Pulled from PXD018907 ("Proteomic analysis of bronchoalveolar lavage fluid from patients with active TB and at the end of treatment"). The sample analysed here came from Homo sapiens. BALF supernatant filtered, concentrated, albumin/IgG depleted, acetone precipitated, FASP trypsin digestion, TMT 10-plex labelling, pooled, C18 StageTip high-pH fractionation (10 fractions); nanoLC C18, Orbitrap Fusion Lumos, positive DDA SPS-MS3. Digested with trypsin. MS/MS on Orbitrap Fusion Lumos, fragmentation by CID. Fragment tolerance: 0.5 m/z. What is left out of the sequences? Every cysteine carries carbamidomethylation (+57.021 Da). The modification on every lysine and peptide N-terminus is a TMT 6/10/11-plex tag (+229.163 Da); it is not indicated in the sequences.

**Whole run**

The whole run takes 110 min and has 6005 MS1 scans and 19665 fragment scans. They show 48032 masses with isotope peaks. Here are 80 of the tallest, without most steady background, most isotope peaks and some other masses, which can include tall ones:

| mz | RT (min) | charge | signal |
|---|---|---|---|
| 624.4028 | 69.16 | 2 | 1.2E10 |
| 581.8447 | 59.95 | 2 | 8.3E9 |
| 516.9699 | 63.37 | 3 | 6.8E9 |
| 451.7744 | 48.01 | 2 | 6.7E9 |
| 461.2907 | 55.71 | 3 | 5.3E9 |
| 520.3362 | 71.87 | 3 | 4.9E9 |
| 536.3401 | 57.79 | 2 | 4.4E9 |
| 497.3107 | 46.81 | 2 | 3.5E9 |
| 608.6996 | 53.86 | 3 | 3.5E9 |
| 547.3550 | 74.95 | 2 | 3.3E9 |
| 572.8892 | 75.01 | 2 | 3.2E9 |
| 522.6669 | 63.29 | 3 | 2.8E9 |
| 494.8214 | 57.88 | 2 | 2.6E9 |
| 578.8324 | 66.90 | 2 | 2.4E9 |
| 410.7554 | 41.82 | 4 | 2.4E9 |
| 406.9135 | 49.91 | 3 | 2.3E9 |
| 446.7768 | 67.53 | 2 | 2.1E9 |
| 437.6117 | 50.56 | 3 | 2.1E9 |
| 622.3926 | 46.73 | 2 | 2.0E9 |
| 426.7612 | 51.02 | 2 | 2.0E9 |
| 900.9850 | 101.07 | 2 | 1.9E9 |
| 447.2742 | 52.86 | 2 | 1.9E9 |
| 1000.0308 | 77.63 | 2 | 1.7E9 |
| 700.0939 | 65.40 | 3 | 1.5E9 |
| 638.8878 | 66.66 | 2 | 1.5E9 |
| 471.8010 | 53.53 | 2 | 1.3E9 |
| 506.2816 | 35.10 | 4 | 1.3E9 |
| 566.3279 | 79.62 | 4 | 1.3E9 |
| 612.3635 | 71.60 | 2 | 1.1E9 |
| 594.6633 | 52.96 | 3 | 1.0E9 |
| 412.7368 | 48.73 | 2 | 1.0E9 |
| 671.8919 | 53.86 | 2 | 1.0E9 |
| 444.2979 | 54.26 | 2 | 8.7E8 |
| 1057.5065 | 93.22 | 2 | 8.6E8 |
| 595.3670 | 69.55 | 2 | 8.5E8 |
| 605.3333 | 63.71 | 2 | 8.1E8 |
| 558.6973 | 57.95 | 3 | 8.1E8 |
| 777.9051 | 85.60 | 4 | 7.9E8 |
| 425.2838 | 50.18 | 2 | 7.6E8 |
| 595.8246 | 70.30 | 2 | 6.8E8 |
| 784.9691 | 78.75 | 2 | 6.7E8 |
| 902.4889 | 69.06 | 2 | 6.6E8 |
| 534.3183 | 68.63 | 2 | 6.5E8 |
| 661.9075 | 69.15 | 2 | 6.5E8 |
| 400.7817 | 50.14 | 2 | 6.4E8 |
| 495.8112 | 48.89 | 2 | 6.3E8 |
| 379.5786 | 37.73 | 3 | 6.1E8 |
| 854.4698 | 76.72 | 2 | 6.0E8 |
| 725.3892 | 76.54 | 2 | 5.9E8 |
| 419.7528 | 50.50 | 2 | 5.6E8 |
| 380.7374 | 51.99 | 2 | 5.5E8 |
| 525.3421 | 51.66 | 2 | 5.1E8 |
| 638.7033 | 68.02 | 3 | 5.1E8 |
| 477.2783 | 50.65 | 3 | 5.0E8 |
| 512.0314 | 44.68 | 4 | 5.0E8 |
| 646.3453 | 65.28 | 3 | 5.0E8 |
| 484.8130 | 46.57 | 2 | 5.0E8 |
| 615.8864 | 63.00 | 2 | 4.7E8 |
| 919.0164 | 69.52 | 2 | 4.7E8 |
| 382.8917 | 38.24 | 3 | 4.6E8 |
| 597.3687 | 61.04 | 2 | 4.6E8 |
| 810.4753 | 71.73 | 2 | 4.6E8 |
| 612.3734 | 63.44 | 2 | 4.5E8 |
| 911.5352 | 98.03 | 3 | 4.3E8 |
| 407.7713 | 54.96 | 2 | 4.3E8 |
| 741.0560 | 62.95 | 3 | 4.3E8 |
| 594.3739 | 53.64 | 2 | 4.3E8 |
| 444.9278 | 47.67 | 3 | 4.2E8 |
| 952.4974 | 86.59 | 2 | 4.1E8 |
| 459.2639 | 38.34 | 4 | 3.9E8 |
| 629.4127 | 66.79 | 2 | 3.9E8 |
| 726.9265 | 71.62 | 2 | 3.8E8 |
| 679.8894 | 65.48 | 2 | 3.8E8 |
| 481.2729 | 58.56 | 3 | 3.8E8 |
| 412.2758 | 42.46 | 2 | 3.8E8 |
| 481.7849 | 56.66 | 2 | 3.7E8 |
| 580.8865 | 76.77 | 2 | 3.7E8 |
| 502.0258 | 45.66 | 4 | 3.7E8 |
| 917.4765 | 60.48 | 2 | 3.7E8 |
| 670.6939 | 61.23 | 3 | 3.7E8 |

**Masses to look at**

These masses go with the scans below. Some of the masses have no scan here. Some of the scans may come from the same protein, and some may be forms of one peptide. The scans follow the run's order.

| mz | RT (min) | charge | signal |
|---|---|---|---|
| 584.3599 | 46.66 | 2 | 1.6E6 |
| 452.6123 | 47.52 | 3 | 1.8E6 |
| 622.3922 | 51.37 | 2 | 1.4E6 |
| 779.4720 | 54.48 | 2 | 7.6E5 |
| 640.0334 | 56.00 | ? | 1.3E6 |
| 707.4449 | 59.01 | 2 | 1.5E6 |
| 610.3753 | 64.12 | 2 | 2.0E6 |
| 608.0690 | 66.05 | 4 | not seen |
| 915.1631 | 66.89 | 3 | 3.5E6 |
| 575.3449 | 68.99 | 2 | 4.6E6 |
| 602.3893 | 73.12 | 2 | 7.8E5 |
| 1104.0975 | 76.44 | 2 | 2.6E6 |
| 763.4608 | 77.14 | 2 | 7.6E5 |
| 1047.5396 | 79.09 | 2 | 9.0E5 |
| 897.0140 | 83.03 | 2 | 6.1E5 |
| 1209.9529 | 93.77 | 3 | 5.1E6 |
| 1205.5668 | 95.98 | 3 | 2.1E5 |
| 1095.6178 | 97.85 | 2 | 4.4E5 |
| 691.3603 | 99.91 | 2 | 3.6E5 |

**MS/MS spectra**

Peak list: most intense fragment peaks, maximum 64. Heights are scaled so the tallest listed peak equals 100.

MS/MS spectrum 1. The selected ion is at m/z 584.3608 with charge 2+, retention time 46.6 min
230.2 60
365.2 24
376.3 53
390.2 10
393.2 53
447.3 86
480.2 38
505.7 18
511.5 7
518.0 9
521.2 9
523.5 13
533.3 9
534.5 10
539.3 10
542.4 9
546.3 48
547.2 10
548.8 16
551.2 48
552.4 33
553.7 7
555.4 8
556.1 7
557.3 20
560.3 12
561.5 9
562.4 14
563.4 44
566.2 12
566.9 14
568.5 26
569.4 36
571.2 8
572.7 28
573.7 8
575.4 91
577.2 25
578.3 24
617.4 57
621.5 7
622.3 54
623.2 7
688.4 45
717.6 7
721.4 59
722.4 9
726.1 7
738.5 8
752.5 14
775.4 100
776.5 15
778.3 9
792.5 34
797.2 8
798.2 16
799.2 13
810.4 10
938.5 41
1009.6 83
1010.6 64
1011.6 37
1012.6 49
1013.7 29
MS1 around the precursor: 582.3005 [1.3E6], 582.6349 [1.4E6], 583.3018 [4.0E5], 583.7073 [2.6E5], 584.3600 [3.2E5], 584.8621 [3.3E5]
Labelled peaks:
- a1, 365.2
- y1, 376.3
- b1, 393.2
- y2, 447.3
- b2, 480.2
- b3-H2O, 533.3
- y3, 546.3
- y3 M+1, 547.2
- b3, 551.2
- precursor-H2O^2+, 575.4
- y4, 617.4
- b4, 622.3
- b4 M+1, 623.2
- y5, 688.4
- b5, 721.4
- b5 M+1, 722.4
- y6, 775.4
- y6 M+1, 776.5
- b6, 792.5
Potential peptides:
1) YSAAVAK (prob. 99%)
From: Inter-alpha-trypsin inhibitor heavy chain H4 (ITIH4, Q14624)

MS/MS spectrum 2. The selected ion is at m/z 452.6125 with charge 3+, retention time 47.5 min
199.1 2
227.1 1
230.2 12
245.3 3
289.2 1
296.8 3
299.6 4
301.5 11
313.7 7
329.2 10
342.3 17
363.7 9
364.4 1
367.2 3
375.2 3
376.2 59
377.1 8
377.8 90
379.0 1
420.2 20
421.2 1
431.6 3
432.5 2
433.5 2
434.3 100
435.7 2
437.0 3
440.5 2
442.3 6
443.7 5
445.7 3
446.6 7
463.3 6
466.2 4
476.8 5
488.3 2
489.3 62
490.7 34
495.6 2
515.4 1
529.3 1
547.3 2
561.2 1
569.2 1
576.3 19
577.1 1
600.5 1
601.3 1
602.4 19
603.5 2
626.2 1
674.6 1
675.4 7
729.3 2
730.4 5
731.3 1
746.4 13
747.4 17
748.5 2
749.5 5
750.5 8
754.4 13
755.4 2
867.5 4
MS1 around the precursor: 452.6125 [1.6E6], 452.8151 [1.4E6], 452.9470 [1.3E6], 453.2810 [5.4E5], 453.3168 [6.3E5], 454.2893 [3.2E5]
Labelled peaks:
- y2^2+, 245.3
- b3^2+, 313.7
- b4^2+, 342.3
- b1, 367.2
- y1, 376.2
- y1 M+1, 377.1
- b5^2+, 377.8
- b6^2+, 434.3
- y6^2+, 445.7
- b2, 466.2
- y2, 489.3
- b7^2+, 490.7
- y3, 602.4
- y3 M+1, 603.5
- y5, 730.4
- y5 M+1, 731.3
- b5, 754.4
- b5 M+1, 755.4
- b6, 867.5
Potential peptides:
1) HVCGALLK (prob. 99%)
From: Afamin (AFM, P43652)

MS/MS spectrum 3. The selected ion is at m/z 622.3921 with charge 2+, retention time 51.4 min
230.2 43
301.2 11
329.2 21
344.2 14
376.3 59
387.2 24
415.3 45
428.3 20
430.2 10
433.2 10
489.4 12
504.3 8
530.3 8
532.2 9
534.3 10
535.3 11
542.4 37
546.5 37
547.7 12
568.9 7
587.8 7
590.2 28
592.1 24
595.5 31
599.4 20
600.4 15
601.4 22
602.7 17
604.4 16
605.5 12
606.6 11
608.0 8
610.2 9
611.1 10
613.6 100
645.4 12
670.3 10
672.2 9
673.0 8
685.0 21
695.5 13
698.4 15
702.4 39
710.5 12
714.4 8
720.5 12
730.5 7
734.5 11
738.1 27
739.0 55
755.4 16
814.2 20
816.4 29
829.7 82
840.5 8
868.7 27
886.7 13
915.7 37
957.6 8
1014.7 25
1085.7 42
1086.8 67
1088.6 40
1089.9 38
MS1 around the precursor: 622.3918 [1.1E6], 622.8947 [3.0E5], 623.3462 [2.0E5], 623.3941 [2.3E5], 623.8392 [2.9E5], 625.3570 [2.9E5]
Labelled peaks:
- b2, 344.2
- y1, 376.3
- a3, 387.2
- b3, 415.3
- y2, 489.4
- y3, 546.5
- b5, 599.4
- precursor-H2O^2+, 613.6
- y4, 645.4
- b6, 698.4
- b7, 755.4
- y6, 829.7
- a8, 840.5
- b8, 868.7
- y8, 957.6
Potential peptides:
1) GGAPSVGIK (prob. 95%)
From: Proteasome subunit alpha type-2 (PSMA2, P25787)

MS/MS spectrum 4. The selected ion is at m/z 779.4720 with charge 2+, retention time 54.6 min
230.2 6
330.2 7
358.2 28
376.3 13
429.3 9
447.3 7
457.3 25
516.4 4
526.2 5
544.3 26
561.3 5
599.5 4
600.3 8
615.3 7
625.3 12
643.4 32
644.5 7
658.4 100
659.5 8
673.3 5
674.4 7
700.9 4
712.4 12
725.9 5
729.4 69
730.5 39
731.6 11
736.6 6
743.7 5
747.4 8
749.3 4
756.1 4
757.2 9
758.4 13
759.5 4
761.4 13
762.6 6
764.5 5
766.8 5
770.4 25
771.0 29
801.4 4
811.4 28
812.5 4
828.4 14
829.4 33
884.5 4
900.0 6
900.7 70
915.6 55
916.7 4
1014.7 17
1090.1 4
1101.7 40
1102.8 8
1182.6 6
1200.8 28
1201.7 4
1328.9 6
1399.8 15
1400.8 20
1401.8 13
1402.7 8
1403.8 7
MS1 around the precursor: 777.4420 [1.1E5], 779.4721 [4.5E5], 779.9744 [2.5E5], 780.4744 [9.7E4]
Labelled peaks:
- a1, 330.2
- b1, 358.2
- y1, 376.3
- a2 or y2-H2O, 429.3
- y2, 447.3
- b2, 457.3
- a3, 516.4
- b3-H2O, 526.2
- b3, 544.3
- y3, 561.3
- a4, 615.3
- b4-H2O, 625.3
- b4, 643.4
- b4 M+1, 644.5
- y4, 658.4
- y4 M+1, 659.5
- b5-H2O or y5-NH3, 712.4
- y5, 729.4
- precursor-H2O^2+, 770.4
- a6, 801.4
- b6-H2O or y6-NH3, 811.4
- y6, 828.4
- b6, 829.4
- b7, 900.7
- y7, 915.6
- y7 M+1, 916.7
- y8, 1014.7
- y9, 1101.7
- y9 M+1, 1102.8
- y10, 1200.8
- y10 M+1, 1201.7
Potential peptides:
1) QVSVSVAPNAK (prob. 99%)
From: Inter-alpha-trypsin inhibitor heavy chain H4 (ITIH4, Q14624)

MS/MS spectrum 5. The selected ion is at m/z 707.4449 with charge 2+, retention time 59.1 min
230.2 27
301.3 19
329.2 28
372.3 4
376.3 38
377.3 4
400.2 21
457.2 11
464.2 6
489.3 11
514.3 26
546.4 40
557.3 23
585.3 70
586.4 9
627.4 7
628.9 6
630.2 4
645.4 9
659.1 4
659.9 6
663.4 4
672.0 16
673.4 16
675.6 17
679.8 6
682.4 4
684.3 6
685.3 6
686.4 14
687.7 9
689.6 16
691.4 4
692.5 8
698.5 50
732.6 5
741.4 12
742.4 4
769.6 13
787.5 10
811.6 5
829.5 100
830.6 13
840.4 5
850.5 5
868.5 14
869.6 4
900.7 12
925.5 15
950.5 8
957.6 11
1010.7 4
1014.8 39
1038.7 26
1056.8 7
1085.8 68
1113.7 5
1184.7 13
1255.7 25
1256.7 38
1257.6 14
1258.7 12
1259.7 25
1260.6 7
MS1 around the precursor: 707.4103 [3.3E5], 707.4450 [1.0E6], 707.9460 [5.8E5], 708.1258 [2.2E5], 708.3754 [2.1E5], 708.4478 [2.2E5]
Relative to scan 3, the neutral mass is about 170.11 Da heavier. The peaks in common include scan 3's y1, y2, y3, y4, y6 and y8. Moved by the same mass: scan 3's b2 to 514.3 (b4 here), b3 to 585.3 (b5 here), b5 to 769.6 (b7 here), b6 to 868.5 (b8 here), b7 to 925.5 (b9 here).
Labelled peaks:
- a1, 301.3
- b1, 329.2
- a2, 372.3
- y1, 376.3
- y1 M+1, 377.3
- b2, 400.2
- b3, 457.2
- y2, 489.3
- b4, 514.3
- y3, 546.4
- b5, 585.3
- b5 M+1, 586.4
- y4-H2O, 627.4
- y4, 645.4
- b6, 682.4
- precursor-H2O^2+, 698.5
- y5, 732.6
- b7, 769.6
- y6-H2O, 811.6
- y6, 829.5
- y6 M+1, 830.6
- b8-H2O, 850.5
- b8, 868.5
- b8 M+1, 869.6
- y7, 900.7
- b9, 925.5
- y8, 957.6
- a10, 1010.7
- y9, 1014.8
- b10, 1038.7
- y10, 1085.8
Potential peptides:
1) VAGGAPSVGIK (prob. 99%)
From: Proteasome subunit alpha type-2 (PSMA2, P25787)

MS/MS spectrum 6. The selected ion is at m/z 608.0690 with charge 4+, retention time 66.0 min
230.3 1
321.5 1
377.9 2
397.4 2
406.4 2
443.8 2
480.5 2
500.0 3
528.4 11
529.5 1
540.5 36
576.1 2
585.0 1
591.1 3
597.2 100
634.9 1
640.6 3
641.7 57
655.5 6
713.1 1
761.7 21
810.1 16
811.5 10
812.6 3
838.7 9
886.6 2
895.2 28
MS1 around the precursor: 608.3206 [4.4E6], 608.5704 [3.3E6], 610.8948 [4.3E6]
Labelled peaks:
- b6^2+, 406.4
- y8^2+, 500.0
- b3, 528.4
- b3 M+1, 529.5
- y14^3+, 540.5
- y16^3+, 597.2
- b4, 641.7
- y11^2+, 655.5
- y13^2+, 761.7
- y14^2+, 810.1
- b6, 811.5
- b6 M+1, 812.6
- y15^2+, 838.7
- y16^2+, 895.2
Potential peptides:
1) QLGLP[Oxidation]GPPDVPDHAAYHPFR (prob. 40%)
From: Inter-alpha-trypsin inhibitor heavy chain H4 (ITIH4, Q14624), if the peptide is right

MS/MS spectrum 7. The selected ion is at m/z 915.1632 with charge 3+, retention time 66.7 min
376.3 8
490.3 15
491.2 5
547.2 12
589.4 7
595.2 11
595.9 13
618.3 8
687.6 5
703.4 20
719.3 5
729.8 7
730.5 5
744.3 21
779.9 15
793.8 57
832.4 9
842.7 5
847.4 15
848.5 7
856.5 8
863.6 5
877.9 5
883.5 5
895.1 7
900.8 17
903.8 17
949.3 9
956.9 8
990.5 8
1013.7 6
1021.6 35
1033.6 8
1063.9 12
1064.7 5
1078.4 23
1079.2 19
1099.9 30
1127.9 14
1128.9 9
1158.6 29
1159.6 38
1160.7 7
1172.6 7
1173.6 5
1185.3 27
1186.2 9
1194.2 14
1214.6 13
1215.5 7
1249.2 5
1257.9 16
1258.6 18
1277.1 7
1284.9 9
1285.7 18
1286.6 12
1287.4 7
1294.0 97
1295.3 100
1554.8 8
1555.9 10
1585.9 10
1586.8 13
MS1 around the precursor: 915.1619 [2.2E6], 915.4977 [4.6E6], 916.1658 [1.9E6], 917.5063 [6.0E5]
Labelled peaks:
- y1, 376.3
- y2, 490.3
- y2 M+1, 491.2
- b3, 547.2
- y3, 589.4
- b8^2+, 595.2
- b4, 618.3
- b10^2+, 687.6
- y4, 703.4
- b5, 719.3
- b11^2+, 744.3
- b12^2+, 793.8
- y5, 832.4
- b6, 847.4
- b6 M+1, 848.5
- y14^2+, 856.5
- y15^2+, 949.3
- b16^2+, 956.9
- y7, 990.5
- b7, 1033.6
- y17^2+, 1063.9
- b18^2+, 1078.4
- b19^2+, 1127.9
- y9, 1158.6
- b8-NH3, 1172.6
- b8-NH3 M+1, 1173.6
- y20^2+, 1214.6
- a9, 1258.6
- y13, 1554.8
- y13 M+1, 1555.9
- b12, 1585.9
Potential peptides:
1) STEATQWRPSLVPASAENVNK (prob. 99%)
From: Inter-alpha-trypsin inhibitor heavy chain H4 (ITIH4, Q14624)

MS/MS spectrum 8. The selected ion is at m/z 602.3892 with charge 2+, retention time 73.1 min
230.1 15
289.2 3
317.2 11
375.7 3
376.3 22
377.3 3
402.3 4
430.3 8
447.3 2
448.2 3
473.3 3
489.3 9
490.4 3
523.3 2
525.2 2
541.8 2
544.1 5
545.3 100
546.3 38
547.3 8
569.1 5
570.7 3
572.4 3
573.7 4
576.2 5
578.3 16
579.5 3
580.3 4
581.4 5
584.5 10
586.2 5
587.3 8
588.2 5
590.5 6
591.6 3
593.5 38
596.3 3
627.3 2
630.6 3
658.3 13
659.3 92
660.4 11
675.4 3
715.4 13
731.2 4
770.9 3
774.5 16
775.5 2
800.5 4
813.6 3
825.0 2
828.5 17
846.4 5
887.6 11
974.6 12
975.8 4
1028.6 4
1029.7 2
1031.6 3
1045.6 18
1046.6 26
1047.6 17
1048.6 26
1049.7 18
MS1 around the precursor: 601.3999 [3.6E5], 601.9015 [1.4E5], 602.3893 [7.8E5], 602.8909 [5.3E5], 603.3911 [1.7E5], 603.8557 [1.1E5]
Labelled peaks:
- a1, 289.2
- b1, 317.2
- y1, 376.3
- y1 M+1, 377.3
- a2, 402.3
- b2, 430.3
- y2, 489.3
- y2 M+1, 490.4
- b3, 545.3
- precursor-H2O^2+, 593.5
- b4, 658.3
- y4, 659.3
- y4 M+1, 660.4
- b5, 715.4
- y5, 774.5
- y5 M+1, 775.5
- a6, 800.5
- b6, 828.5
- y6, 887.6
Potential peptides:
1) SLDLGLK (prob. 99%)
From: Sex hormone-binding globulin (SHBG, P04278)

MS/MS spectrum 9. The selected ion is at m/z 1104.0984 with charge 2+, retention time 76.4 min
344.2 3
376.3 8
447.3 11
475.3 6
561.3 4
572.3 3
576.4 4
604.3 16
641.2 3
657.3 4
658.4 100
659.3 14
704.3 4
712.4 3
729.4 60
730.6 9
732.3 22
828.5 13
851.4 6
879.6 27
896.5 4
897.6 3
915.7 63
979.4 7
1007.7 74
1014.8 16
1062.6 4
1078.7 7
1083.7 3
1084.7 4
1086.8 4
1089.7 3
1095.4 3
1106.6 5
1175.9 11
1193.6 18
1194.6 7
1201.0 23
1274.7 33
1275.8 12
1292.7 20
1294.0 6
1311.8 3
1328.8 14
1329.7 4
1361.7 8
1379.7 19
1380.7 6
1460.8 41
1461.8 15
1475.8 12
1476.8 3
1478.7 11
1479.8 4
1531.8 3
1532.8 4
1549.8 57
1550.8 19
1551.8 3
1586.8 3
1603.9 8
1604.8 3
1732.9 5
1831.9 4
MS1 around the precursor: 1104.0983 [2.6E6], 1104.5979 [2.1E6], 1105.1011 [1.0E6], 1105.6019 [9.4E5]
Against scan 4, this peptide measures about 649.25 Da heavier. The peaks in common include scan 4's y1, y3, y4, y5, y6, y7 and y8. Moved by the same mass: scan 4's b1 to 1007.7 (b6 here), b2 to 1106.6 (b7 here), b3 to 1193.6 (b8 here), b4 to 1292.7 (b9 here), b6 to 1478.7 (b11 here).
Labelled peaks:
- b1, 344.2
- y1, 376.3
- y2 or a2, 447.3
- b2, 475.3
- y3, 561.3
- a3, 576.4
- b3, 604.3
- y4, 658.4
- y4 M+1, 659.3
- a4, 704.3
- y5-NH3, 712.4
- y5, 729.4
- y5 M+1, 730.6
- b4, 732.3
- y6, 828.5
- a5, 851.4
- b5, 879.6
- y7, 915.7
- a6, 979.4
- b6, 1007.7
- y8, 1014.8
- y9-H2O, 1083.7
- y9-NH3, 1084.7
- b7, 1106.6
- b8, 1193.6
- b8 M+1, 1194.6
- b9-H2O, 1274.7
- b9-H2O M+1, 1275.8
- b9, 1292.7
- y11-NH3, 1311.8
- y11, 1328.8
- y11 M+1, 1329.7
- b10-H2O, 1361.7
- b10, 1379.7
- b10 M+1, 1380.7
- b11-H2O, 1460.8
- b11-H2O M+1, 1461.8
- y12, 1475.8
- y12 M+1, 1476.8
- b11, 1478.7
- b11 M+1, 1479.8
- b12-H2O, 1531.8
- b12-NH3, 1532.8
- b12, 1549.8
- b12 M+1, 1550.8
- y13-NH3, 1586.8
- y13, 1603.9
- y13 M+1, 1604.8
- b15, 1831.9
Potential peptides:
1) NMEQFQVSVSVAPNAK (prob. 99%)
From: Inter-alpha-trypsin inhibitor heavy chain H4 (ITIH4, Q14624)

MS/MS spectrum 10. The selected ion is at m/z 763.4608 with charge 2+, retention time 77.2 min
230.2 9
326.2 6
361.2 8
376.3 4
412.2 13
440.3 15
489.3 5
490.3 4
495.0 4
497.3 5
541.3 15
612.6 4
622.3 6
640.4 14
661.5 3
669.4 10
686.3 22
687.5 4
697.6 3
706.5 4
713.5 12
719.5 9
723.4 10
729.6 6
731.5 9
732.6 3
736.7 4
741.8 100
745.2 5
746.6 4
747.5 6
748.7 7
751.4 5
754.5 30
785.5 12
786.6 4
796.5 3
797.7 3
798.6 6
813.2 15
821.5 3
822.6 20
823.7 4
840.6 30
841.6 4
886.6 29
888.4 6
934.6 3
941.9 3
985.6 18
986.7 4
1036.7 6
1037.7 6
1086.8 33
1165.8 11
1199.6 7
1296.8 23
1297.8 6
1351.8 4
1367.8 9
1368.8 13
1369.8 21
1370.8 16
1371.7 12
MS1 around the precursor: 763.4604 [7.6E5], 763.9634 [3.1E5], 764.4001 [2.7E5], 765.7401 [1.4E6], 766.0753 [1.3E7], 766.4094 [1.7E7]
Labelled peaks:
- y3, 361.2
- a2, 412.2
- b2, 440.3
- b3, 541.3
- a4, 612.6
- b4-H2O, 622.3
- b4, 640.4
- y6-NH3, 669.4
- y6, 686.3
- a5, 713.5
- b5-H2O, 723.4
- b5, 741.8
- precursor-H2O^2+, 754.5
- y7, 785.5
- y7 M+1, 786.6
- b6-H2O, 822.6
- b6-H2O M+1, 823.7
- b6, 840.6
- b6 M+1, 841.6
- y8, 886.6
- y9, 985.6
- y9 M+1, 986.7
- b8, 1036.7
- y10, 1086.8
- b9, 1165.8
- y11, 1199.6
- b11, 1351.8
Potential peptides:
1) PITVTVPVEVSR (prob. 99%)
From: Clusterin (CLU, P10909)

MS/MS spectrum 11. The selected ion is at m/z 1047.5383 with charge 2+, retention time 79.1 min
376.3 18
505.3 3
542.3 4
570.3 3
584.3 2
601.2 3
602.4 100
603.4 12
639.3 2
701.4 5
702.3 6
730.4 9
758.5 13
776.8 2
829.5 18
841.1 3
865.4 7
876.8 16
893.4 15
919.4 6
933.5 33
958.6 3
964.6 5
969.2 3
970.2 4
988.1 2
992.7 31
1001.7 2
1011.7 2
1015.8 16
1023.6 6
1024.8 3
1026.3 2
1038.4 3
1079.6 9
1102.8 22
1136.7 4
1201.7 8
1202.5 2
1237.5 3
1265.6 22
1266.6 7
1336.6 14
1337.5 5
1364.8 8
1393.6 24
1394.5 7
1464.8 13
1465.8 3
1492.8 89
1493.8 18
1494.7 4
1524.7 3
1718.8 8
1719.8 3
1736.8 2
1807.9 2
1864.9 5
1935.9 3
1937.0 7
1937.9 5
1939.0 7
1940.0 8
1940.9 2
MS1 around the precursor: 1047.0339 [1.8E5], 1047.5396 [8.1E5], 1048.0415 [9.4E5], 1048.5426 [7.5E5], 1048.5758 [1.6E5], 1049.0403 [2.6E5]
Labelled peaks:
- y1, 376.3
- y2, 505.3
- a3, 542.3
- b3, 570.3
- y3-H2O, 584.3
- y3, 602.4
- y3 M+1, 603.4
- y4, 701.4
- b4, 730.4
- y5, 758.5
- y6, 829.5
- a5, 865.4
- b5, 893.4
- y7, 958.6
- a6, 964.6
- b6, 992.7
- b7, 1079.6
- b8, 1136.7
- y10, 1201.7
- y10 M+1, 1202.5
- a9, 1237.5
- b9, 1265.6
- b9 M+1, 1266.6
- b10, 1336.6
- b10 M+1, 1337.5
- y11, 1364.8
- b11, 1393.6
- b11 M+1, 1394.5
- a12, 1464.8
- b12, 1492.8
- b12 M+1, 1493.8
- y12, 1524.7
- b14, 1718.8
- b14 M+1, 1719.8
- y14, 1807.9
Potential peptides:
1) GPWCYVSGEAGVPEK (prob. 99%)
From: Phosphoinositide-3-kinase-interacting protein 1 (PIK3IP1, Q96FE7)

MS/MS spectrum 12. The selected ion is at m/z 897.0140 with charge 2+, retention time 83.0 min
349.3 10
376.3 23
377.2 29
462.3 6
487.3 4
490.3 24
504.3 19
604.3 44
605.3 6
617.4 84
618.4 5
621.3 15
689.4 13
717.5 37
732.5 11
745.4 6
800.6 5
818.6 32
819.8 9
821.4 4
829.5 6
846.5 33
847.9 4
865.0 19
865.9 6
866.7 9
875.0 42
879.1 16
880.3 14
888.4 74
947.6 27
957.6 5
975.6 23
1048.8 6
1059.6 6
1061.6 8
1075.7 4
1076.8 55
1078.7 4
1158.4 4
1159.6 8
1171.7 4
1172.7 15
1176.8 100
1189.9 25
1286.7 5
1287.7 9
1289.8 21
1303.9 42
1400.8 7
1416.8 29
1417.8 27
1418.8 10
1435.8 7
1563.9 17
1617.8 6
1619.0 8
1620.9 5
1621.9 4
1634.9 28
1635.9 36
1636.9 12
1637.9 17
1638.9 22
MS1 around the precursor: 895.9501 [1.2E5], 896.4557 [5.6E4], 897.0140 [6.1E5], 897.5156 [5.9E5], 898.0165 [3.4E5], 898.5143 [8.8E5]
Labelled peaks:
- a1, 349.3
- y1, 376.3
- b1, 377.2
- a2, 462.3
- y2-NH3, 487.3
- b2, 490.3
- y2, 504.3
- b3, 604.3
- b3 M+1, 605.3
- y3, 617.4
- y3 M+1, 618.4
- a4, 689.4
- b4, 717.5
- y4, 732.5
- b5-H2O, 800.6
- b5, 818.6
- y5-NH3, 829.5
- y5, 846.5
- precursor-H2O^2+, 888.4
- b6, 947.6
- y6-H2O, 957.6
- y6, 975.6
- y7-NH3, 1059.6
- b7, 1061.6
- y7, 1076.8
- b8-NH3, 1159.6
- y8-H2O, 1171.7
- y8-NH3, 1172.7
- b8, 1176.8
- y8, 1189.9
- y9-NH3, 1286.7
- b9, 1289.8
- y9, 1303.9
- b10-NH3, 1400.8
- y10, 1416.8
Potential peptides:
1) FLNLTENDIQK (prob. 99%)
From: Lymphocyte cytosolic protein 2 (LCP2, Q13094)

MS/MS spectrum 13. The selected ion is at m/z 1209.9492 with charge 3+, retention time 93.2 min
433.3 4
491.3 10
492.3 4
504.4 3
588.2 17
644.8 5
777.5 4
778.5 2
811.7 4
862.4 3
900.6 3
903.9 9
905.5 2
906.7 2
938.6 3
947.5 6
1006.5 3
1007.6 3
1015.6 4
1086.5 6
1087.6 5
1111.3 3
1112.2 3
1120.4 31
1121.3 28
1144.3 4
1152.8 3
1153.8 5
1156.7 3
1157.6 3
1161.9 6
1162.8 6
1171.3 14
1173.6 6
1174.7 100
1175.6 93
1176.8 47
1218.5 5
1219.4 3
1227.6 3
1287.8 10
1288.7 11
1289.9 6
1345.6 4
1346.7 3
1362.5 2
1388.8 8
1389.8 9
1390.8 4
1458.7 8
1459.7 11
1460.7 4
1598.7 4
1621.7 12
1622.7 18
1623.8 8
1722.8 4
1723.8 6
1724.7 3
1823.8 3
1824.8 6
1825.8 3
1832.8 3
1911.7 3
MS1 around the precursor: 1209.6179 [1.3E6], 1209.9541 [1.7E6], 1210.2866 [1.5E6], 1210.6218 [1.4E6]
Labelled peaks:
- y2, 433.3
- b2, 491.3
- b2 M+1, 492.3
- y3, 504.4
- y9^2+ or b3, 588.2
- y5, 777.5
- y5 M+1, 778.5
- b6, 900.6
- b15-H2O^2+ or b15-NH3^2+, 903.9
- y6, 905.5
- y7, 1006.5
- y7 M+1, 1007.6
- b7, 1015.6
- b8, 1086.5
- b8 M+1, 1087.6
- b19^2+, 1120.4
- y9-NH3, 1157.6
- b20^2+, 1171.3
- b9, 1173.6
- y9, 1174.7
- y9 M+1, 1175.6
- b21^2+, 1227.6
- y10, 1287.8
- b11, 1345.6
- b11 M+1, 1346.7
- y11, 1388.8
- b12, 1458.7
- b13, 1621.7
- b14, 1722.8
- b15, 1823.8
Potential peptides:
1) NFPPSQDASGDLYTTSSQ[Deamidated]LTLPATQCLAGK (prob. 35%)
2) NFPPSQDASGDLYTTSSQLTLPATQCLAGK picked at isotope +1 (prob. 5%)
3) N[Deamidated]FPPSQDASGDLYTTSSQLTLPATQCLAGK (prob. 5%)
From: Immunoglobulin heavy constant alpha 1 (IGHA1, P01876), if the peptide is right

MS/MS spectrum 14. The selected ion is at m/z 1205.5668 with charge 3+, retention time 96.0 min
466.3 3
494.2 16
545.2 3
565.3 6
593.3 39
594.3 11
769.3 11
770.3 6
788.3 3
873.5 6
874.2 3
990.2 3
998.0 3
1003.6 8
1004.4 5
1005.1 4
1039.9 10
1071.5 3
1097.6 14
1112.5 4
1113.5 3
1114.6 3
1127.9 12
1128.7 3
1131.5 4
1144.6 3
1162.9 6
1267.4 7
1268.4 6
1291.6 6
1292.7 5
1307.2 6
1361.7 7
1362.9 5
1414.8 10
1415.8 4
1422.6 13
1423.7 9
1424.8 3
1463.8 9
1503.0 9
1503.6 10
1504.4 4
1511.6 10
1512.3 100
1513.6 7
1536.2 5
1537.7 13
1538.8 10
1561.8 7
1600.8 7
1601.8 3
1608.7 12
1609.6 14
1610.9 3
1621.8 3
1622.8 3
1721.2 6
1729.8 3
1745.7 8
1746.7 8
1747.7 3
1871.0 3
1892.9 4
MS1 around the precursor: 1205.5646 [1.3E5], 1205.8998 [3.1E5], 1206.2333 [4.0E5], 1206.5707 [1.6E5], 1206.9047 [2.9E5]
Labelled peaks:
- a2, 466.3
- b2, 494.2
- y4, 545.2
- a3, 565.3
- b3, 593.3
- b3 M+1, 594.3
- y12^2+, 769.3
- y6, 788.3
- y14^2+, 873.5
- y8 or a7, 1003.6
- b16^2+, 1039.9
- y18^2+, 1127.9
- y9, 1131.5
- y10, 1291.6
- b10, 1361.7
- b10 M+1, 1362.9
- y23^2+, 1414.8
- y11, 1422.6
- y11 M+1, 1423.7
- y25-H2O^2+ or y25-NH3^2+, 1503.0
- y25^2+, 1511.6
- y12, 1537.7
- y12 M+1, 1538.8
- y13, 1608.7
- y13 M+1, 1609.6
- b12, 1621.8
- b12 M+1, 1622.8
- y14, 1745.7
- y14 M+1, 1746.7
- y15, 1892.9
Potential peptides:
1) TYVPPPFSQDLFTFHADMCQSQNEELQR (prob. 99%)
From: Afamin (AFM, P43652)

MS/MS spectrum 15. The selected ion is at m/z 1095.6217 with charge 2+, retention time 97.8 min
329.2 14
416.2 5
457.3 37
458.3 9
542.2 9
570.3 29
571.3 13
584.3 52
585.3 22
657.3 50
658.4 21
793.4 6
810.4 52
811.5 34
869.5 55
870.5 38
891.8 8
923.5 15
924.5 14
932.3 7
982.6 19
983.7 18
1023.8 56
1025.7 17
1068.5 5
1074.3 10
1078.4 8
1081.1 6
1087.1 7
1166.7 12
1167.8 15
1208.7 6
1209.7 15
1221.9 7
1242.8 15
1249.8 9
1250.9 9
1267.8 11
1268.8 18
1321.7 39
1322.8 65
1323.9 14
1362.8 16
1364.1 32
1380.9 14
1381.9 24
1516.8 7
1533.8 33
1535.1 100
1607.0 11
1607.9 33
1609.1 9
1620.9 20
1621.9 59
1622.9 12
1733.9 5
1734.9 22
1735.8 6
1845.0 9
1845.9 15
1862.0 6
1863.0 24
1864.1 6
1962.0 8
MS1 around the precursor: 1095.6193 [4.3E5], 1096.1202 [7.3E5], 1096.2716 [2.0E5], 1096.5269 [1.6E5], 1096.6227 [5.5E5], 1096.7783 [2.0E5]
Labelled peaks:
- y3 or b1, 329.2
- y4, 416.2
- b2, 457.3
- b2 M+1, 458.3
- a3, 542.2
- b3, 570.3
- b3 M+1, 571.3
- y6, 584.3
- y6 M+1, 585.3
- b4, 657.3
- b4 M+1, 658.4
- y8-NH3, 793.4
- y8, 810.4
- y8 M+1, 811.5
- b6, 869.5
- b6 M+1, 870.5
- y9, 923.5
- b7, 982.6
- b9, 1166.7
- y12, 1208.7
- b10-H2O, 1249.8
- b10, 1267.8
- y13, 1321.7
- b11-H2O, 1362.8
- b11, 1380.9
- y15-NH3, 1516.8
- y15, 1533.8
- b13, 1607.0
- y16, 1620.9
- y17, 1733.9
- b16-NH3 or y18-NH3, 1845.0
Potential peptides:
1) VQLSPDLLATLPEPASPGR (prob. 99%)
From: Hepatocyte growth factor activator serine protease (HGFAC, Q04756)

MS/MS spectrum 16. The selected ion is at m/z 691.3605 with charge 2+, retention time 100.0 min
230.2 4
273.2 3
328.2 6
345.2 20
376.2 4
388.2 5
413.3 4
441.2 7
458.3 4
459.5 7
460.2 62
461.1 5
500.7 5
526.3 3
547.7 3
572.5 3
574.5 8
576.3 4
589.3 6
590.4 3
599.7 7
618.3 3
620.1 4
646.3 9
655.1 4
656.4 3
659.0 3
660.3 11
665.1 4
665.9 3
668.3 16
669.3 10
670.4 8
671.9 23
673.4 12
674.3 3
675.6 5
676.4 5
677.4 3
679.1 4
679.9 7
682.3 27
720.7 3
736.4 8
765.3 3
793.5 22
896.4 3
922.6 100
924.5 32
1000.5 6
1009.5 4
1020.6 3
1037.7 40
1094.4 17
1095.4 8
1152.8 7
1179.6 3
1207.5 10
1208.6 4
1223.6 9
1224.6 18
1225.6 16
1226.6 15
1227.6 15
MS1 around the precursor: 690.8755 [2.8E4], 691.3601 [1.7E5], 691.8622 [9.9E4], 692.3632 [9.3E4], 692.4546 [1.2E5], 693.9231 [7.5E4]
Labelled peaks:
- y3-NH3, 328.2
- y3 or b1, 345.2
- y4-NH3, 441.2
- y4, 458.3
- b2, 460.2
- b2 M+1, 461.1
- y5, 589.3
- a3, 618.3
- b3, 646.3
- precursor-H2O^2+, 682.3
- y6, 736.4
- b4, 793.5
- a5, 896.4
- y7, 922.6
- b5, 924.5
- a6, 1009.5
- y8, 1037.7
- b7, 1094.4
- b7 M+1, 1095.4
- a8, 1179.6
- b8, 1207.5
- b8 M+1, 1208.6
Potential peptides:
1) DDWFMLGLR (prob. 99%)
From: Sex hormone-binding globulin (SHBG, P04278)

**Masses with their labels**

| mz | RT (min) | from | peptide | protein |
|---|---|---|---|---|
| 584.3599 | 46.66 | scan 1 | YSAAVAK | ITIH4 |
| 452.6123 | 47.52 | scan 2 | HVCGALLK | AFM |
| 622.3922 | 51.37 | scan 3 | GGAPSVGIK | PSMA2 |
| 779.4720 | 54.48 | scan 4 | QVSVSVAPNAK | ITIH4 |
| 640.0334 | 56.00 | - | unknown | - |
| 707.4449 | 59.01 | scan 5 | VAGGAPSVGIK | PSMA2 |
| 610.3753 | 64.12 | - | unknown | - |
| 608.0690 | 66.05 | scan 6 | QLGLP[Oxidation]GPPDVPDHAAYHPFR (only a guess) | ITIH4, if the peptide is right |
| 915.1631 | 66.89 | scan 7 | STEATQWRPSLVPASAENVNK | ITIH4 |
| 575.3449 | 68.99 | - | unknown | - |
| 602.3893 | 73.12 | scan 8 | SLDLGLK | SHBG |
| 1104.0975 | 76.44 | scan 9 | NMEQFQVSVSVAPNAK | ITIH4 |
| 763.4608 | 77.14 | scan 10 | PITVTVPVEVSR | CLU |
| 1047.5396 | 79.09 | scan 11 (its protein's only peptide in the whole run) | GPWCYVSGEAGVPEK | PIK3IP1 (rests on one peptide) |
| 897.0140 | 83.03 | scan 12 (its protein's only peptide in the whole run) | FLNLTENDIQK | LCP2 (rests on one peptide) |
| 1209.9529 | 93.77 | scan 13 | NFPPSQDASGDLYTTSSQ[Deamidated]LTLPATQCLAGK (only a guess) | IGHA1, if the peptide is right |
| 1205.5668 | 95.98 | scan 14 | TYVPPPFSQDLFTFHADMCQSQNEELQR | AFM |
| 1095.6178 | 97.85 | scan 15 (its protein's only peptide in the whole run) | VQLSPDLLATLPEPASPGR | HGFAC (rests on one peptide) |
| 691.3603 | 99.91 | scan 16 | DDWFMLGLR | SHBG |

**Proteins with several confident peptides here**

- Scans 1, 4, 7 and 9: 4 peptides of Inter-alpha-trypsin inhibitor heavy chain H4 (ITIH4, Q14624). These scans cover residues 105-111, 124-139 and 316-336 of its 930 residues. Scan 6 may belong here too.
- Scans 2 and 14: 2 peptides of Afamin (AFM, P43652). These scans cover residues 222-229 and 518-545 of its 599 residues.
- Scans 3 and 5: 2 peptides of Proteasome subunit alpha type-2 (PSMA2, P25787). These scans cover residues 29-39 of its 234 residues.
- Scans 8 and 16: 2 peptides of Sex hormone-binding globulin (SHBG, P04278). These scans cover residues 93-101 and 251-257 of its 402 residues.